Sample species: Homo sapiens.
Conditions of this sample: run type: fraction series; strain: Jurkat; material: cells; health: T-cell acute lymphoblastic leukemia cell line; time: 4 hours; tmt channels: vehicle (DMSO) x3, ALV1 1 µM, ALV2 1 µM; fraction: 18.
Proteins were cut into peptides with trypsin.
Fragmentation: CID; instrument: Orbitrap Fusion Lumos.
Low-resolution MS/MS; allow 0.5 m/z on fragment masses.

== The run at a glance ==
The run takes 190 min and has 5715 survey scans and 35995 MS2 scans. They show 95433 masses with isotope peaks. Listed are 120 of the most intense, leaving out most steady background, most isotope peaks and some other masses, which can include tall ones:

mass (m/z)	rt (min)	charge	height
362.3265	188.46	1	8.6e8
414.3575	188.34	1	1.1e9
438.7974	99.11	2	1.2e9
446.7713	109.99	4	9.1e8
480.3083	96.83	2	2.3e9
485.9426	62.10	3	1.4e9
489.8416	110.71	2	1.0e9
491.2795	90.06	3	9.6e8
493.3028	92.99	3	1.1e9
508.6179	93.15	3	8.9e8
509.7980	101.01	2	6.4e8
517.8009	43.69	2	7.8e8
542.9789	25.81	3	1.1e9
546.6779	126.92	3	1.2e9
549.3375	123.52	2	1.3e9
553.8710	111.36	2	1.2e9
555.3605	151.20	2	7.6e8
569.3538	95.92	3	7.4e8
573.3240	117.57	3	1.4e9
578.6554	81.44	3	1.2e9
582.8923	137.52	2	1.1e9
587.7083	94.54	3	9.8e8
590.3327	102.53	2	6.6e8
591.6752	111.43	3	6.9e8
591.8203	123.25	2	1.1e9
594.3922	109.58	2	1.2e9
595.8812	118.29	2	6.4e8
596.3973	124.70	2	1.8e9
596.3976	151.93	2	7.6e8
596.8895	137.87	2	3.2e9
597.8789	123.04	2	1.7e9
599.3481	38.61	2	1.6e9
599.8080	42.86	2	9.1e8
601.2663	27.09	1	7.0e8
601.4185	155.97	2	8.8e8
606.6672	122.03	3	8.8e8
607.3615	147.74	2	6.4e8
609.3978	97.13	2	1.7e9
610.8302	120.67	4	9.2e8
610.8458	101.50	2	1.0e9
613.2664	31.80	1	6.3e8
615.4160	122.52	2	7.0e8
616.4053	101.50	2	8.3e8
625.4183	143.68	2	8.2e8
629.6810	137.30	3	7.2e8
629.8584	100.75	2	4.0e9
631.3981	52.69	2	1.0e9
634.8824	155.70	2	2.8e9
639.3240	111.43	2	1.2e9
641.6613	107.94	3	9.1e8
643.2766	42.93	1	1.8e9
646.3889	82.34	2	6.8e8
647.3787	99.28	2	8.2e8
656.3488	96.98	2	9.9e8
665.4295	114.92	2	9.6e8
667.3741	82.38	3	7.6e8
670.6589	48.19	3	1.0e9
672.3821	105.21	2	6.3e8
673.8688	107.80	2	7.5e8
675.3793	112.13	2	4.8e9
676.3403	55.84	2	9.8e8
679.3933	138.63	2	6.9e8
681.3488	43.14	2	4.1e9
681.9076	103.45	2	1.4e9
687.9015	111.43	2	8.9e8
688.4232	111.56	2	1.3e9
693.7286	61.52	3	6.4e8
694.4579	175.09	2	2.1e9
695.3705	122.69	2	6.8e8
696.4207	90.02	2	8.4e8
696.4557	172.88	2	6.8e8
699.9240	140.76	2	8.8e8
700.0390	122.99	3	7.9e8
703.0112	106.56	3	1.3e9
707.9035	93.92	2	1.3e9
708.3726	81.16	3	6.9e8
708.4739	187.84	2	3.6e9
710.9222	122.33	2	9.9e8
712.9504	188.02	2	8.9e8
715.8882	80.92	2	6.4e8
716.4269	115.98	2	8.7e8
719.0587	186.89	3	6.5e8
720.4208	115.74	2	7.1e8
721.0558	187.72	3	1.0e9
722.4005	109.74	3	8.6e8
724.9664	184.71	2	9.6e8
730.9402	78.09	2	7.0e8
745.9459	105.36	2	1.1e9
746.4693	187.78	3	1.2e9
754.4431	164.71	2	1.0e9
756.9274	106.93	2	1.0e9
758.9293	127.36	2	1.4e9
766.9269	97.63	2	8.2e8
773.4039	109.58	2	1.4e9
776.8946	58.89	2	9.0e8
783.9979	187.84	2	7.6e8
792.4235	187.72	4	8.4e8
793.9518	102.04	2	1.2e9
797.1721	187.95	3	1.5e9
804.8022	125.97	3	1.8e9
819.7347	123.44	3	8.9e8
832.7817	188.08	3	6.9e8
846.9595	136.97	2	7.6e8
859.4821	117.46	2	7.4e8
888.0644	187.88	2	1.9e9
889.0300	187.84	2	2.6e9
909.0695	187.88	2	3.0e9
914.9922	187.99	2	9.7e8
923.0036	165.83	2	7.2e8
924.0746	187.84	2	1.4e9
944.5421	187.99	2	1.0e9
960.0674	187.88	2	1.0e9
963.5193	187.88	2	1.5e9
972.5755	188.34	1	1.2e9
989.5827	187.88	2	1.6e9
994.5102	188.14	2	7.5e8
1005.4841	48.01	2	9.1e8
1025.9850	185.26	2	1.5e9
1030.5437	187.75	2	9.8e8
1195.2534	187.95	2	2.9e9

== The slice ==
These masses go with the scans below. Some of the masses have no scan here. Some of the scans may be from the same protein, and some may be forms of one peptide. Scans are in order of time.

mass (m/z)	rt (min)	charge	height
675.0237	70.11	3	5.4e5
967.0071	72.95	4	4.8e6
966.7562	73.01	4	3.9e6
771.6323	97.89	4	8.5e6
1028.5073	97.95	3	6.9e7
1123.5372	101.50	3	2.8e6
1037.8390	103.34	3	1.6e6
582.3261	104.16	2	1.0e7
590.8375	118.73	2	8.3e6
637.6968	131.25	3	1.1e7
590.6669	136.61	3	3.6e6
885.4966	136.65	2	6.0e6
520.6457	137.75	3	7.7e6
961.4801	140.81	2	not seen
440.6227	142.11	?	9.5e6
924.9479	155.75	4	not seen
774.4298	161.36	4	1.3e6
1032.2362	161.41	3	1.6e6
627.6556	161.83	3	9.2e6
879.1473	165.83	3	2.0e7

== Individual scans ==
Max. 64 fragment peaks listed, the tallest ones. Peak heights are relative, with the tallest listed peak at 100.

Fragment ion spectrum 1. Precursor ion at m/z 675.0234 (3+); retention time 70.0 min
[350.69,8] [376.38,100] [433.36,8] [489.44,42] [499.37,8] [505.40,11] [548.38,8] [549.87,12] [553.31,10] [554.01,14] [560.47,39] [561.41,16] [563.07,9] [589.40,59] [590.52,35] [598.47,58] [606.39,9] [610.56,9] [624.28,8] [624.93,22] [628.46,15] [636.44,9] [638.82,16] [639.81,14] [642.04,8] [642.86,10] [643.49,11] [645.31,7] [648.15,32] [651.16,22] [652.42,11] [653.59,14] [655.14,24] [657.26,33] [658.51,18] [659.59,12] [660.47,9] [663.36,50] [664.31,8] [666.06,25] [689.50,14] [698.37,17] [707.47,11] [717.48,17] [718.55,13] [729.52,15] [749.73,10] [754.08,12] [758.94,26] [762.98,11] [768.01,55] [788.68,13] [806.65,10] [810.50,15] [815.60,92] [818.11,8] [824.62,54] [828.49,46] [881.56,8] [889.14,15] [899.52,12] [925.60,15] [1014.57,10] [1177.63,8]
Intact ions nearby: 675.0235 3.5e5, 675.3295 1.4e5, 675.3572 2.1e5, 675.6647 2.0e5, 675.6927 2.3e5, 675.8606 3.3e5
Assigned peaks:
  376.38 y1
  489.44 y2
  499.37 b5
  505.40 y6^2+
  563.07 y7^2+
  589.40 b11^2+
  590.52 y3
  598.47 y8^2+
  628.46 b6
  648.15 y9^2+
  653.59 b12^2+
  698.37 y10^2+
  717.48 b13^2+
  718.55 y4
  729.52 b7
  758.94 b14-H2O^2+
  762.98 y11^2+
  768.01 b14^2+
  810.50 b8-H2O
  815.60 b15-H2O^2+
  818.11 y12-H2O^2+
  824.62 b15^2+
  828.49 b8
  881.56 b9-H2O
  899.52 b9
  1014.57 b10
  1177.63 b11
Best match: VEAAQETVADYQQTIK(tmt)
Reliability: 0.99
From: Dynactin subunit 1 (DCTN1, Q14203)

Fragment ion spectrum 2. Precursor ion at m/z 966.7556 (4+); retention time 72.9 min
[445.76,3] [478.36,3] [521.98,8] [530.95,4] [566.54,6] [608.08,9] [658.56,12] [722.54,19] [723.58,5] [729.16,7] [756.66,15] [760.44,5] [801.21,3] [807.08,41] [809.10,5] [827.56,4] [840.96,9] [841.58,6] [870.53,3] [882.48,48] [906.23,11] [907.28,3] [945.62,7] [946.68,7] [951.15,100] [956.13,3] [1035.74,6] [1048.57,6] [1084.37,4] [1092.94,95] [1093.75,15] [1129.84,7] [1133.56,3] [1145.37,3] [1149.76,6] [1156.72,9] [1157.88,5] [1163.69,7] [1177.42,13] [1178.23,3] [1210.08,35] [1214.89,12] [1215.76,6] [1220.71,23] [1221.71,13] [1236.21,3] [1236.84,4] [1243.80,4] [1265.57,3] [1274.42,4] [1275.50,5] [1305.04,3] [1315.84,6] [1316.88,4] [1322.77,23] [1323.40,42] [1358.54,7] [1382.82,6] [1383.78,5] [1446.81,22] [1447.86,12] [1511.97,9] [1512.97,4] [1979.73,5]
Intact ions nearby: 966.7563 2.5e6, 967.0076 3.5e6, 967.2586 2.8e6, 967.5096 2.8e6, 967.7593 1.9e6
Assigned peaks:
  478.36 b2
  608.08 y9^2+
  658.56 y10^2+
  722.54 b4
  723.58 b4 13C
  756.66 y12^2+
  760.44 y7
  807.08 y21^3+
  840.96 b14^2+
  882.48 y23^3+
  906.23 y24^3+
  1092.94 y19^2+
  1149.76 b9
  1177.42 b21^2+
  1210.08 y21^2+
  1214.89 y9
  1215.76 y9 13C
  1220.71 b10
  1221.71 b10 13C
  1274.42 y22^2+
  1275.50 b23^2+
  1315.84 y10
  1322.77 y23^2+
  1358.54 y24^2+
  1446.81 b12
  1447.86 b12 13C
  1511.97 y12
  1512.97 y12 13C
Best match: (tmt)-M(ox)TPFPATSAAPEPHPSTSTAQPVTPK(tmt)PTSQATR
Reliability: 0.90
From: Mediator of DNA damage checkpoint protein 1 (MDC1, Q14676)

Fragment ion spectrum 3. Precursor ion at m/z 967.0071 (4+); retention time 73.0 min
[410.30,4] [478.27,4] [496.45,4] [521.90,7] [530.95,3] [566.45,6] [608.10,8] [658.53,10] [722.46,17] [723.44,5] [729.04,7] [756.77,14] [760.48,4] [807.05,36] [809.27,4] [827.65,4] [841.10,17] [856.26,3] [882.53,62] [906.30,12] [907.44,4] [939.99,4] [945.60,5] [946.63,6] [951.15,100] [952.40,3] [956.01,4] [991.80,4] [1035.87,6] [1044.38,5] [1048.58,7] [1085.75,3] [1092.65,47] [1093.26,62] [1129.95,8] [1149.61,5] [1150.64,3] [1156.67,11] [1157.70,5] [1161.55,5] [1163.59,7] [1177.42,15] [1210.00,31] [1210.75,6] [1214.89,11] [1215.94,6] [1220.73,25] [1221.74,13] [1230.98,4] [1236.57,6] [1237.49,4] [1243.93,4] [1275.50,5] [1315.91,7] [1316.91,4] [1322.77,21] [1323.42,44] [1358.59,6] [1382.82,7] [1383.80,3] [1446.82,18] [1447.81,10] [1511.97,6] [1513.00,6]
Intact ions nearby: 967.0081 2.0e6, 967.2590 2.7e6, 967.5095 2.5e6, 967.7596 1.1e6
Assigned peaks:
  478.27 b2
  608.10 y9^2+
  658.53 y10^2+
  722.46 b4
  723.44 b4 13C
  756.77 y12^2+
  760.48 y7
  807.05 y21^3+
  841.10 b14^2+
  856.26 y14^2+
  882.53 y23^3+
  906.30 y24^3+
  1044.38 y18^2+
  1092.65 y19^2+
  1149.61 b9
  1150.64 b9 13C
  1177.42 b21^2+
  1210.00 y21^2+
  1214.89 y9
  1215.94 y9 13C
  1220.73 b10
  1221.74 b10 13C
  1275.50 b23^2+
  1315.91 y10
  1316.91 y10 13C
  1322.77 y23^2+
  1358.59 y24^2+
  1446.82 b12
  1447.81 b12 13C
  1511.97 y12
  1513.00 y12 13C
Best match: (tmt)-M(ox)TPFPATSAAPEPHPSTSTAQPVTPK(tmt)PTSQATR with an M+1 precursor
Reliability: 0.98
From: Mediator of DNA damage checkpoint protein 1 (MDC1, Q14676)

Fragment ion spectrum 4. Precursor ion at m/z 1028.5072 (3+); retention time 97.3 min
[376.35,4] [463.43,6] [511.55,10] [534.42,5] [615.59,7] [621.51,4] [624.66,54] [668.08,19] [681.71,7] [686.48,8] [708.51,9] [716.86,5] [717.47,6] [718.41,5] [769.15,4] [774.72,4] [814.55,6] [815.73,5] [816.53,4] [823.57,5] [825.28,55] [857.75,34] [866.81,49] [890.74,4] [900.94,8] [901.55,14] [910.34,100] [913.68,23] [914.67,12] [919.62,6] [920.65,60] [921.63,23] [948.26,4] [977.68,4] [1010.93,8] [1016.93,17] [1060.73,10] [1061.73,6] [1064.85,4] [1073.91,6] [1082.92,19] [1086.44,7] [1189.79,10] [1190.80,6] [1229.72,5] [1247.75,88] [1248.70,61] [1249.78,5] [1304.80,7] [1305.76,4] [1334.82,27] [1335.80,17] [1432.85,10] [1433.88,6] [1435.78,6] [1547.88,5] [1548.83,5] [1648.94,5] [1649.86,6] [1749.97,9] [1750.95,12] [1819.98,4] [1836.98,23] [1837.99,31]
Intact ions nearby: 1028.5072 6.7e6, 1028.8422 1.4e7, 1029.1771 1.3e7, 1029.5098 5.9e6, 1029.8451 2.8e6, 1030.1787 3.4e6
Assigned peaks:
  376.35 y1
  463.43 y2
  511.55 y8^2+
  534.42 y3
  621.51 y4
  624.66 y10^2+
  668.08 y11^2+
  686.48 b4
  708.51 y5
  769.15 y13^2+
  774.72 b12^2+
  814.55 b5
  823.57 y6
  825.28 b13^2+
  866.81 b14-H2O^2+
  890.74 y16^2+
  910.34 b15-H2O^2+
  913.68 b6
  914.67 b6 13C
  920.65 y7
  921.63 y7 13C
  948.26 y17^2+
  1060.73 b7
  1061.73 b7 13C
  1082.92 b18^2+
  1189.79 b8
  1229.72 y10-H2O
  1247.75 y10
  1248.70 y10 13C
  1304.80 b9
  1305.76 b9 13C
  1334.82 y11
  1335.80 y11 13C
  1432.85 b11
  1433.88 b11 13C
  1435.78 y12
  1547.88 b12
  1548.83 b12 13C
  1648.94 b13
  1649.86 b13 13C
  1749.97 b14
  1819.98 b15-NH3
  1836.98 b15
  1837.99 b15 13C
Best match: (tmt)-QSQIQVFEDGADTTSPETPDSSASK(tmt)
Reliability: 0.99
From: Dynactin subunit 1 (DCTN1, Q14203)

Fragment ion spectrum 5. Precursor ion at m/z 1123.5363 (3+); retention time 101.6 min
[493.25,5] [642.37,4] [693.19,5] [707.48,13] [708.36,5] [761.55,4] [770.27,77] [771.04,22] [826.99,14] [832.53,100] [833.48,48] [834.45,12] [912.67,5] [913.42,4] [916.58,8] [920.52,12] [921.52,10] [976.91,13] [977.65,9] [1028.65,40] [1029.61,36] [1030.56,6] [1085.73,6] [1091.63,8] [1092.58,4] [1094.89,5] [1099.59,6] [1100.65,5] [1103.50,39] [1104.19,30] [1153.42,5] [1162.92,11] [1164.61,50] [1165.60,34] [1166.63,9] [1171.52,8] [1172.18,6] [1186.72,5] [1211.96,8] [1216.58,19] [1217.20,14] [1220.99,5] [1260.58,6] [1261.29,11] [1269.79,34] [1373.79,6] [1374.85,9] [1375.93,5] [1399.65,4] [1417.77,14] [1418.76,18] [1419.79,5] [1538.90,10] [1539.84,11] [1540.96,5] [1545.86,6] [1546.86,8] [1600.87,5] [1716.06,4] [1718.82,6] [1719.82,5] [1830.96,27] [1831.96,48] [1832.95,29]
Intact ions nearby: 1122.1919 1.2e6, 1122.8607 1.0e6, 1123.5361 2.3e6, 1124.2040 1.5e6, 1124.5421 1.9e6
Assigned peaks:
  642.37 b5-H3PO4
  693.19 y15^2+
  770.27 y17^2+
  832.53 y9
  833.48 y9 13C
  912.67 y20^2+
  920.52 b7-H2O
  976.91 y22^2+
  1028.65 y11
  1099.59 y12
  1103.50 y25^2+
  1164.61 b9
  1165.60 b9 13C
  1171.52 b23^2+
  1186.72 y13
  1216.58 y27^2+
  1399.65 b12-H2O
  1417.77 b12
  1538.90 y17
  1545.86 b14
  1830.96 b17
Best match: (tmt)-GQASS(ph)PTPEPGVGAGDLPGPTSAPVPSGSQSGGR
Reliability: 0.60
Could also be: (tmt)-GQAS(ph)SPTPEPGVGAGDLPGPTSAPVPSGSQSGGR (prob. 0.15); (tmt)-GQASSPT(ph)PEPGVGAGDLPGPTSAPVPSGSQSGGR (prob. 0.05); something else (prob. 0.20)
From: Mediator of DNA damage checkpoint protein 1 (MDC1, Q14676)

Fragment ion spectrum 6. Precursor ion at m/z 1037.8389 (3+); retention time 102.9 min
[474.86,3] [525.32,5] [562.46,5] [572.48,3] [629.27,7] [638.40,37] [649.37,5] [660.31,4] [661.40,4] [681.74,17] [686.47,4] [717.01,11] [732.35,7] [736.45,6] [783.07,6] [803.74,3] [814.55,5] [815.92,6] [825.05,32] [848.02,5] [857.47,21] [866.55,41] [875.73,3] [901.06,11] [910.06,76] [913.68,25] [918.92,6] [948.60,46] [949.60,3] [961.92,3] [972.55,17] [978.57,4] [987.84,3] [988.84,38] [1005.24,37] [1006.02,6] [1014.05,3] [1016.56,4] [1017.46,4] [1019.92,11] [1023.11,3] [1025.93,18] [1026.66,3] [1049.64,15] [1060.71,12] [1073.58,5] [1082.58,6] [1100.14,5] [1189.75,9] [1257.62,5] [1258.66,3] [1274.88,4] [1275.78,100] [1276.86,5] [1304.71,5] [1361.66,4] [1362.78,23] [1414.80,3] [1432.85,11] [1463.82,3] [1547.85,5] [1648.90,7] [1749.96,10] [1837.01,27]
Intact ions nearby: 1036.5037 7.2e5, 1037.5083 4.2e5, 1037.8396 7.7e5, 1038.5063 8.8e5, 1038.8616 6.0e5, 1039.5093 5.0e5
Relative to scan 4, the neutral mass is about 28.00 Da heavier. Shared peaks include that scan's b9, b11, b12, b13, b13^2+, b14, b15 and b18^2+. Shifted by that mass, divided by the ion's charge: that scan's y3 to 562.46, y4 to 649.37, y5 to 736.45, y7 to 948.60, y8^2+ to 525.32.
Assigned peaks:
  474.86 y7^2+
  525.32 y8^2+
  562.46 y3
  638.40 y10^2+
  649.37 y4
  681.74 b10^2+ or y11^2+
  686.47 b4
  717.01 b11^2+
  736.45 y5
  783.07 y13^2+
  814.55 b5
  825.05 b13^2+
  866.55 b14-H2O^2+
  875.73 b14^2+
  910.06 b15-H2O^2+
  913.68 b6
  948.60 y7
  949.60 y7 13C
  1023.11 b17-H2O^2+
  1026.66 y18^2+
  1049.64 y8
  1060.71 b7
  1073.58 b18-H2O^2+
  1082.58 b18^2+
  1100.14 y19^2+
  1189.75 b8
  1257.62 y10-H2O
  1275.78 y10
  1276.86 y10 13C
  1304.71 b9
  1361.66 b10
  1362.78 y11
  1414.80 b11-H2O
  1432.85 b11
  1463.82 y12
  1547.85 b12
  1648.90 b13
  1749.96 b14
  1837.01 b15
Best match: (tmt)-QSQIQVFEDGADTTSPETPDSSAS(fo)K(tmt)
Reliability: 0.70
Could also be: (tmt)-QSQIQVFEDGADTTSPETPDSS(fo)ASK(tmt) (prob. 0.15); something else (prob. 0.15)
From: Dynactin subunit 1 (DCTN1, Q14203)

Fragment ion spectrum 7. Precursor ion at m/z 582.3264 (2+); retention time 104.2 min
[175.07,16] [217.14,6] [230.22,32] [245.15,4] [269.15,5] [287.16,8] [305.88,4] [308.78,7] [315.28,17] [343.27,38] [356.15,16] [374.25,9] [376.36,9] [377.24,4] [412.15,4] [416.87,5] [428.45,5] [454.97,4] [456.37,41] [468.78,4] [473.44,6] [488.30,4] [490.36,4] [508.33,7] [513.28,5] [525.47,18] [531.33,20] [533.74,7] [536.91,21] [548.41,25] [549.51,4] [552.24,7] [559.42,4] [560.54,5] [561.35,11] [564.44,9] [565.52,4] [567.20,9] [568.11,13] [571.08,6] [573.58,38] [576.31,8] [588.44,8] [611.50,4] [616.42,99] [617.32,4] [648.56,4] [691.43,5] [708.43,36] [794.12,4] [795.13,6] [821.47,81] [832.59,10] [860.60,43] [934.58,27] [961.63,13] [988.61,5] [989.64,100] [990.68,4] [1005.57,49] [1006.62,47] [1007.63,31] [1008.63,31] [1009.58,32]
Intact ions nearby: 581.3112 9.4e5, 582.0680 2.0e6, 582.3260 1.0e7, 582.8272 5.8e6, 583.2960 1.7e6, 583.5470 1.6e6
Assigned peaks:
  175.07 y1
  287.16 y2-NH3
  315.28 a1
  343.27 b1
  428.45 a2
  456.37 b2
  531.33 y4-NH3
  548.41 y4
  549.51 y4 13C
  573.58 precursor-H2O^2+
  588.44 a3
  616.42 b3
  617.32 b3 13C
  691.43 y5-NH3
  708.43 y5
  821.47 y6
  832.59 a5
  860.60 b5
  961.63 a6
  989.64 b6
  990.68 b6 13C
Best match: (tmt)-LLC(cam)PFER
Reliability: 0.95
From: F-box only protein 30 (FBXO30, Q8TB52)

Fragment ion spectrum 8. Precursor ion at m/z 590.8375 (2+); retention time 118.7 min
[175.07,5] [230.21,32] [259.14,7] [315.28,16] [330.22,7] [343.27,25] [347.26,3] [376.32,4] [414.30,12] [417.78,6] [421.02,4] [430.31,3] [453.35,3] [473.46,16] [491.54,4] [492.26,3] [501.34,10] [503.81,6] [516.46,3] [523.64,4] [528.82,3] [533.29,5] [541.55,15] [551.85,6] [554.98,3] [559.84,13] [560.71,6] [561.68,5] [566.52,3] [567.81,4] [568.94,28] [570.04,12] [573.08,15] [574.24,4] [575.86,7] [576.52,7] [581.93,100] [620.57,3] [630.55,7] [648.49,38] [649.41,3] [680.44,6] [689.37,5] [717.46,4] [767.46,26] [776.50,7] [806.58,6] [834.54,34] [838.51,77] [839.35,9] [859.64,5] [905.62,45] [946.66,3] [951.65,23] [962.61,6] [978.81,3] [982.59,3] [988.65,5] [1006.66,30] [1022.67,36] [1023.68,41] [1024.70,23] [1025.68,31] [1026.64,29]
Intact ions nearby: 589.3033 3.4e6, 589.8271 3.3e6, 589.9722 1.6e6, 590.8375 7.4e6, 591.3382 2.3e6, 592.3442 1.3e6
Assigned peaks:
  175.07 y1
  259.14 y2-NH3
  315.28 a1
  330.22 y3-NH3
  343.27 b1
  347.26 y3
  414.30 b2
  473.46 a3
  501.34 b3
  533.29 y4
  581.93 precursor-H2O^2+
  630.55 b4-H2O
  648.49 b4
  649.41 b4 13C
  680.44 y5
  767.46 y6
  806.58 a5
  834.54 b5
  838.51 y7
  839.35 y7 13C
  905.62 b6
  988.65 b7-H2O
  1006.66 b7
Best match: (tmt)-IASFWATR
Reliability: 0.99
From: Zinc finger and BTB domain-containing protein 10 (ZBTB10, Q96DT7)

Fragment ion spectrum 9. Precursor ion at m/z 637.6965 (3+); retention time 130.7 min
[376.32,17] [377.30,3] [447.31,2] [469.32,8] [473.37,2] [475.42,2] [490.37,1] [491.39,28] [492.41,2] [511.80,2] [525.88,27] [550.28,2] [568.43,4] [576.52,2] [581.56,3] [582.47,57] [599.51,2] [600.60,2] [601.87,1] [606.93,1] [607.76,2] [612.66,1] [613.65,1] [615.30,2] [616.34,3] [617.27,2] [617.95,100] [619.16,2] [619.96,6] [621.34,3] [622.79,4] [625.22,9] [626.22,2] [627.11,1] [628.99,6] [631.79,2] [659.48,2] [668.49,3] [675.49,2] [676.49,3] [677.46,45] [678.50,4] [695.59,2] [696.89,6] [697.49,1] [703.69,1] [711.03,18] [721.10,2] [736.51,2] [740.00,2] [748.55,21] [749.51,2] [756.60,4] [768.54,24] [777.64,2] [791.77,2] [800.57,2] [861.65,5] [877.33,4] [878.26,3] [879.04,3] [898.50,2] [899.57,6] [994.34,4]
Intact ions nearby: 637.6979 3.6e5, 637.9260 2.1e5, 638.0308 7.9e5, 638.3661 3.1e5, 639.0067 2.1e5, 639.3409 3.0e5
Assigned peaks:
  376.32 y1
  377.30 y1 13C
  469.32 b6^2+
  491.39 y2
  492.41 y2 13C
  525.88 b7^2+
  582.47 b8^2+
  617.95 b9^2+
  659.48 y3-H2O
  677.46 y3
  711.03 b10^2+
  748.55 y4
  749.51 y4 13C
  768.54 b11^2+ or y11-H2O^2+
  777.64 y11^2+
  861.65 y5
Best match: (tmt)-QHAEIEILAWDK(tmt)
Reliability: 0.99
From: Mediator of DNA damage checkpoint protein 1 (MDC1, Q14676)

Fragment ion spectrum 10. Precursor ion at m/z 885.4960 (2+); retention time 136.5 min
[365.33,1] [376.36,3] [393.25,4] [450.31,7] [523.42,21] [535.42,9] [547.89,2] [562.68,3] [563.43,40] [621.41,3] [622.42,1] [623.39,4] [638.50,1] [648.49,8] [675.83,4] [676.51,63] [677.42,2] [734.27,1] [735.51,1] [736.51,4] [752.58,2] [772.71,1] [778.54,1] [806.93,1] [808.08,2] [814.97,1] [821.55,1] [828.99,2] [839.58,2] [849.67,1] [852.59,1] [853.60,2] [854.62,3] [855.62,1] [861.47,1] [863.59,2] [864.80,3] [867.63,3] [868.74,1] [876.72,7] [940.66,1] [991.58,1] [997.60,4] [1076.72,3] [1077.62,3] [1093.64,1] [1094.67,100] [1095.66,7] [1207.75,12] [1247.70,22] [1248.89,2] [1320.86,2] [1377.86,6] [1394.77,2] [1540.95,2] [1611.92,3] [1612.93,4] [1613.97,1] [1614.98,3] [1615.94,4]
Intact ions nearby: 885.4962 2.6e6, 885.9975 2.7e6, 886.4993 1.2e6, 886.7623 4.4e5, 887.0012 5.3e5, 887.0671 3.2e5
Assigned peaks:
  365.33 a1
  376.36 y1
  393.25 b1
  450.31 b2
  523.42 y2
  535.42 a3
  563.43 b3
  621.41 y3-NH3
  638.50 y3
  648.49 a4
  676.51 b4
  677.42 b4 13C
  839.58 y5
  876.72 precursor-H2O^2+
  997.60 y7
  1076.72 y8-H2O
  1094.67 y8
  1095.66 y8 13C
  1207.75 y9
  1247.70 b10
  1248.89 b10 13C
  1320.86 y10
  1394.77 b11
Best match: (tmt)-YGLIPGTSNDFK(tmt)
Reliability: 0.99
From: Zinc finger and BTB domain-containing protein 10 (ZBTB10, Q96DT7)

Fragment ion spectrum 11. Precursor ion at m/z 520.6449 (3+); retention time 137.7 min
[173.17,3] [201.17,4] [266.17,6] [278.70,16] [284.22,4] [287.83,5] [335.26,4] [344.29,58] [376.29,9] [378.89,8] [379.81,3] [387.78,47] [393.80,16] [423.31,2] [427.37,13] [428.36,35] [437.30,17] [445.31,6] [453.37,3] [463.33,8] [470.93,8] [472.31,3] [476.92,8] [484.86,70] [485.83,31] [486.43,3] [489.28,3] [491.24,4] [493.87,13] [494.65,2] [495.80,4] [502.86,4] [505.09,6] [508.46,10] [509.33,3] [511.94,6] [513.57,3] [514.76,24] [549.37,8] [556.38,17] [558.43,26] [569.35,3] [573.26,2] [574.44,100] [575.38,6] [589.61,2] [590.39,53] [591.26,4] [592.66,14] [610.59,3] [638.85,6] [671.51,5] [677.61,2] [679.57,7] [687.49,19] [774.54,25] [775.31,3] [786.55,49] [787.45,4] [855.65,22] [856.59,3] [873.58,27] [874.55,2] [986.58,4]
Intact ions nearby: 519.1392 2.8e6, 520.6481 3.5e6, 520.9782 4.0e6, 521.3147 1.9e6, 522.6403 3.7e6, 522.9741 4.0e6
Assigned peaks:
  344.29 b4^2+
  376.29 y1
  387.78 y5^2+
  393.80 b5^2+
  428.36 b6^2+
  437.30 y6^2+
  484.86 b7^2+
  514.76 precursor-H2O^3+
  549.37 b8^2+
  574.44 y3-H2O
  590.39 b3
  591.26 b3 13C
  592.66 y9^2+
  687.49 b4
  774.54 y5
  786.55 b5
  787.45 b5 13C
  855.65 b6
  873.58 y6
  874.55 y6 13C
Best match: (tmt)-FNVPVS(-h2o)LESK(tmt)
Reliability: 0.40
Could also be: (tmt)-FNVPVSLES(-h2o)K(tmt) (prob. 0.30); (tmt)-FNVPVSLE(-h2o)SK(tmt) (prob. 0.20)
From: SAP domain-containing ribonucleoprotein (SARNP, P82979)

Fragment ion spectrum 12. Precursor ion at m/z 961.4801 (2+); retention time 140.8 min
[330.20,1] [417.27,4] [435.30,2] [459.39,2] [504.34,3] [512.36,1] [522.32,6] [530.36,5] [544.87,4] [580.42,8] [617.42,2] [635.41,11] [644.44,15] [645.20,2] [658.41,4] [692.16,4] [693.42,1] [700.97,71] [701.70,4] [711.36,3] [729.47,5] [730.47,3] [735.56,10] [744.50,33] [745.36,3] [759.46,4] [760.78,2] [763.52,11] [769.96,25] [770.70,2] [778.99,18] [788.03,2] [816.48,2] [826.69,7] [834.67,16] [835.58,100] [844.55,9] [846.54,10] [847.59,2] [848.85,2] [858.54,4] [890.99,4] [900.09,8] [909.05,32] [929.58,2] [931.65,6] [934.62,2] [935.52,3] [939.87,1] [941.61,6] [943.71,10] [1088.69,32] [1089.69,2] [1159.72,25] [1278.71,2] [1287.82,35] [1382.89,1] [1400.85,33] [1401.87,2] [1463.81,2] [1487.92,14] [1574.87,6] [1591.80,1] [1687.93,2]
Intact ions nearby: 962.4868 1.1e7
Assigned peaks:
  417.27 y4-H2O
  435.30 y4
  459.39 b2
  504.34 y5-H2O
  522.32 y5
  635.41 y6
  644.44 b4
  759.46 b5
  763.52 y7
  834.67 y8
  846.54 b6
  847.59 b6 13C
  931.65 a7
  941.61 b7-H2O
  1088.69 b8
  1089.69 b8 13C
  1159.72 b9
  1287.82 b10
  1400.85 b11
  1401.87 b11 13C
  1463.81 y14
  1487.92 b12
Best match: (tmt)-TQGQDSLEAQLSSLES
Reliability: 0.99
From: Histone-lysine N-methyltransferase 2A (KMT2A, Q03164)

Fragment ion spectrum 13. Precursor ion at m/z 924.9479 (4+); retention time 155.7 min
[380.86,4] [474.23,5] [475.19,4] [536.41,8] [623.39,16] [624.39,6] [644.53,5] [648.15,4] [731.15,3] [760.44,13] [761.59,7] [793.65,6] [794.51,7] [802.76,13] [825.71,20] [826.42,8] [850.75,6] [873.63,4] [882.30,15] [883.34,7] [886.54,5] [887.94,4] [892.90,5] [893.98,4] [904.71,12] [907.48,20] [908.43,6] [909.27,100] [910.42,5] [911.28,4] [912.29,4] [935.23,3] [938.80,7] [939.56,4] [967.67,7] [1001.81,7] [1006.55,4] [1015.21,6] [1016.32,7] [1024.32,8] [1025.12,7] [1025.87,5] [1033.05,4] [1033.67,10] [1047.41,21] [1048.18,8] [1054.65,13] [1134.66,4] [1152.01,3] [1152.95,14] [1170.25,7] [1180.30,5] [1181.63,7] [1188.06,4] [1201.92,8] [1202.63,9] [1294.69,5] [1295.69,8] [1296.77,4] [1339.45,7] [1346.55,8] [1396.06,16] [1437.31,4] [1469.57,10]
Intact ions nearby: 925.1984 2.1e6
Assigned peaks:
  380.86 y4^2+
  536.41 y2
  623.39 y3
  624.39 y3 13C
  644.53 b9^2+
  760.44 y4
  761.59 y4 13C
  794.51 b4
  802.76 y12^2+
  825.71 b12^2+
  882.30 b13^2+ or y13^2+
  907.48 y5
  908.43 y5 13C
  967.67 y15^2+
  1006.55 y6
  1024.32 y16^2+
  1047.41 b16^2+
  1134.66 y8
  1201.92 b19^2+
  1294.69 y9
Best match: (tmt)-C(cam)M(ox)TRPEPGISC(cam)DLIGC(cam)PLVC(cam)GAVFHSC(cam)K(tmt) with an M+1 precursor
Reliability: 0.85
Could also be: something else (prob. 0.15)
From: F-box only protein 30 (FBXO30, Q8TB52)

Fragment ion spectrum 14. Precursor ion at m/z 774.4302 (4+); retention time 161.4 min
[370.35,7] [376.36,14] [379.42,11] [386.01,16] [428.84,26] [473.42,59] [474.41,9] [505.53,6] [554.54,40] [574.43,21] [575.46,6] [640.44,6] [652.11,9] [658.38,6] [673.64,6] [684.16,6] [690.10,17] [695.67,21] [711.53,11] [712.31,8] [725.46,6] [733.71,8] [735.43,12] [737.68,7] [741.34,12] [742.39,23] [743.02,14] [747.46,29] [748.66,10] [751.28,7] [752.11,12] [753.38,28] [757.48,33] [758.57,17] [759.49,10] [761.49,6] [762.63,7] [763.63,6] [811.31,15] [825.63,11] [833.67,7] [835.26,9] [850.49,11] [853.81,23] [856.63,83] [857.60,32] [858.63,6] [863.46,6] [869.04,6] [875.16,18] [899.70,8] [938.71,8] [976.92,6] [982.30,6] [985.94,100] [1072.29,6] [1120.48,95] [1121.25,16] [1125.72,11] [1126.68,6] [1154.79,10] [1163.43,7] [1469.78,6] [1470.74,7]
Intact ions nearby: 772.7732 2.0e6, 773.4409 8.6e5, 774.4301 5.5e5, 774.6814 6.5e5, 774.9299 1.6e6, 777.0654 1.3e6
Assigned peaks:
  376.36 y1
  379.42 b5^2+
  386.01 y5^2+
  428.84 b6^2+
  473.42 y2
  474.41 y2 13C
  574.43 y3
  575.46 y3 13C
  640.44 b4-H2O
  652.11 y10^2+
  658.38 b4
  673.64 y4
  695.67 y11^2+
  743.02 y12-H2O^2+
  752.11 y12^2+
  757.48 b5
  758.57 b5 13C
  853.81 b14^2+
  856.63 b6
  857.60 b6 13C
  938.71 b16-H2O^2+
  982.30 b17-H2O^2+
  985.94 y16^2+
  1120.48 y19^2+
  1125.72 b9
  1126.68 b9 13C
  1163.43 b20^2+
Best match: (tmt)-TPETVVPTAPELQISTSTDQPVTPK(tmt)
Reliability: 0.99
From: Mediator of DNA damage checkpoint protein 1 (MDC1, Q14676)

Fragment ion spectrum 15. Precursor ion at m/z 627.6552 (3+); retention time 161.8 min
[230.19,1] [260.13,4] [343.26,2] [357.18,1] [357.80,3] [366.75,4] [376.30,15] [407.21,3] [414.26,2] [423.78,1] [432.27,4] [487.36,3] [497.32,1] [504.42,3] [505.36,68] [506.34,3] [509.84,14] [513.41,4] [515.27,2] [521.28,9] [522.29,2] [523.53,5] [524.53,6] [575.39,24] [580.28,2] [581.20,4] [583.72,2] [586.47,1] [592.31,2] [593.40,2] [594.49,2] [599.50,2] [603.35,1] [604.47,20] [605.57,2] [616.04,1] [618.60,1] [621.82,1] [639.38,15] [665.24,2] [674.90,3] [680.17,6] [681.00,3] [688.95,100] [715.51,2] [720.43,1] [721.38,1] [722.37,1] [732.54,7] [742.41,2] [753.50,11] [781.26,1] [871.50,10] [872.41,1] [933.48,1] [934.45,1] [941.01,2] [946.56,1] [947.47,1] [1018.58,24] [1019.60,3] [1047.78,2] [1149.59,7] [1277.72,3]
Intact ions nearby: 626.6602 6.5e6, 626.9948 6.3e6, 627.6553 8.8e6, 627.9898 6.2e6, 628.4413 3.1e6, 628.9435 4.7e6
Assigned peaks:
  366.75 y4^2+
  376.30 y1
  432.27 y5^2+
  487.36 y2-H2O
  505.36 y2
  506.34 y2 13C
  509.84 b6^2+
  575.39 b7^2+
  604.47 y3
  605.57 y3 13C
  639.38 b8^2+
  688.95 b9^2+
  732.54 y4
  753.50 b10^2+
  871.50 b5
  872.41 b5 13C
  1018.58 b6
  1019.60 b6 13C
  1149.59 b7
  1277.72 b8
Best match: (tmt)-SYDFEFMQVEK(tmt)
Reliability: 0.99
From: Vacuolar protein sorting-associated protein 26A (VPS26A, O75436)

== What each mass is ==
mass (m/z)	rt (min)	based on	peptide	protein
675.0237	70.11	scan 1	VEAAQETVADYQQTIK(tmt)	DCTN1
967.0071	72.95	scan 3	(tmt)-M(ox)TPFPATSAAPEPHPSTSTAQPVTPK(tmt)PTSQATR with an M+1 precursor	MDC1
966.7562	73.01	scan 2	(tmt)-M(ox)TPFPATSAAPEPHPSTSTAQPVTPK(tmt)PTSQATR	MDC1
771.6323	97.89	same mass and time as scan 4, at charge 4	(tmt)-QSQIQVFEDGADTTSPETPDSSASK(tmt)	DCTN1
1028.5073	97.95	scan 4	(tmt)-QSQIQVFEDGADTTSPETPDSSASK(tmt)	DCTN1
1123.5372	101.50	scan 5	(tmt)-GQASS(ph)PTPEPGVGAGDLPGPTSAPVPSGSQSGGR (site uncertain)	MDC1
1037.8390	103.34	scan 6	(tmt)-QSQIQVFEDGADTTSPETPDSSAS(fo)K(tmt) (site uncertain)	DCTN1
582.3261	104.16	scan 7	(tmt)-LLC(cam)PFER	FBXO30
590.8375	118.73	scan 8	(tmt)-IASFWATR	ZBTB10
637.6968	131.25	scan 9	(tmt)-QHAEIEILAWDK(tmt)	MDC1
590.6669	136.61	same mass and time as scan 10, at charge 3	(tmt)-YGLIPGTSNDFK(tmt)	ZBTB10
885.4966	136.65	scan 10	(tmt)-YGLIPGTSNDFK(tmt)	ZBTB10
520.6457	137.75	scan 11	(tmt)-FNVPVS(-h2o)LESK(tmt) (site uncertain)	SARNP
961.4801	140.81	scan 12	(tmt)-TQGQDSLEAQLSSLES	KMT2A
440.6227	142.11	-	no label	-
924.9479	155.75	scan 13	(tmt)-C(cam)M(ox)TRPEPGISC(cam)DLIGC(cam)PLVC(cam)GAVFHSC(cam)K(tmt) with an M+1 precursor	FBXO30
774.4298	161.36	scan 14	(tmt)-TPETVVPTAPELQISTSTDQPVTPK(tmt)	MDC1
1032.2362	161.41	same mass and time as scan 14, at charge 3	(tmt)-TPETVVPTAPELQISTSTDQPVTPK(tmt)	MDC1
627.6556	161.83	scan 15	(tmt)-SYDFEFMQVEK(tmt)	VPS26A
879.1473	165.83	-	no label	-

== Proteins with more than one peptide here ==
- Scans 1, 4 and 6: 2 peptides of Dynactin subunit 1 (DCTN1, Q14203). These scans cover residues 91-115 and 503-518 of its 1278 residues.
- Scans 2, 3, 5, 9 and 14: 4 peptides of Mediator of DNA damage checkpoint protein 1 (MDC1, Q14676). These scans cover residues 74-85, 960-993, 1115-1147 and 1321-1345 of its 2089 residues.
- Scans 7 and 13: 2 peptides of F-box only protein 30 (FBXO30, Q8TB52). These scans cover residues 18-45 and 51-57 of its 745 residues.
- Scans 8 and 10: 2 peptides of Zinc finger and BTB domain-containing protein 10 (ZBTB10, Q96DT7). These scans cover residues 498-505 and 673-684 of its 871 residues.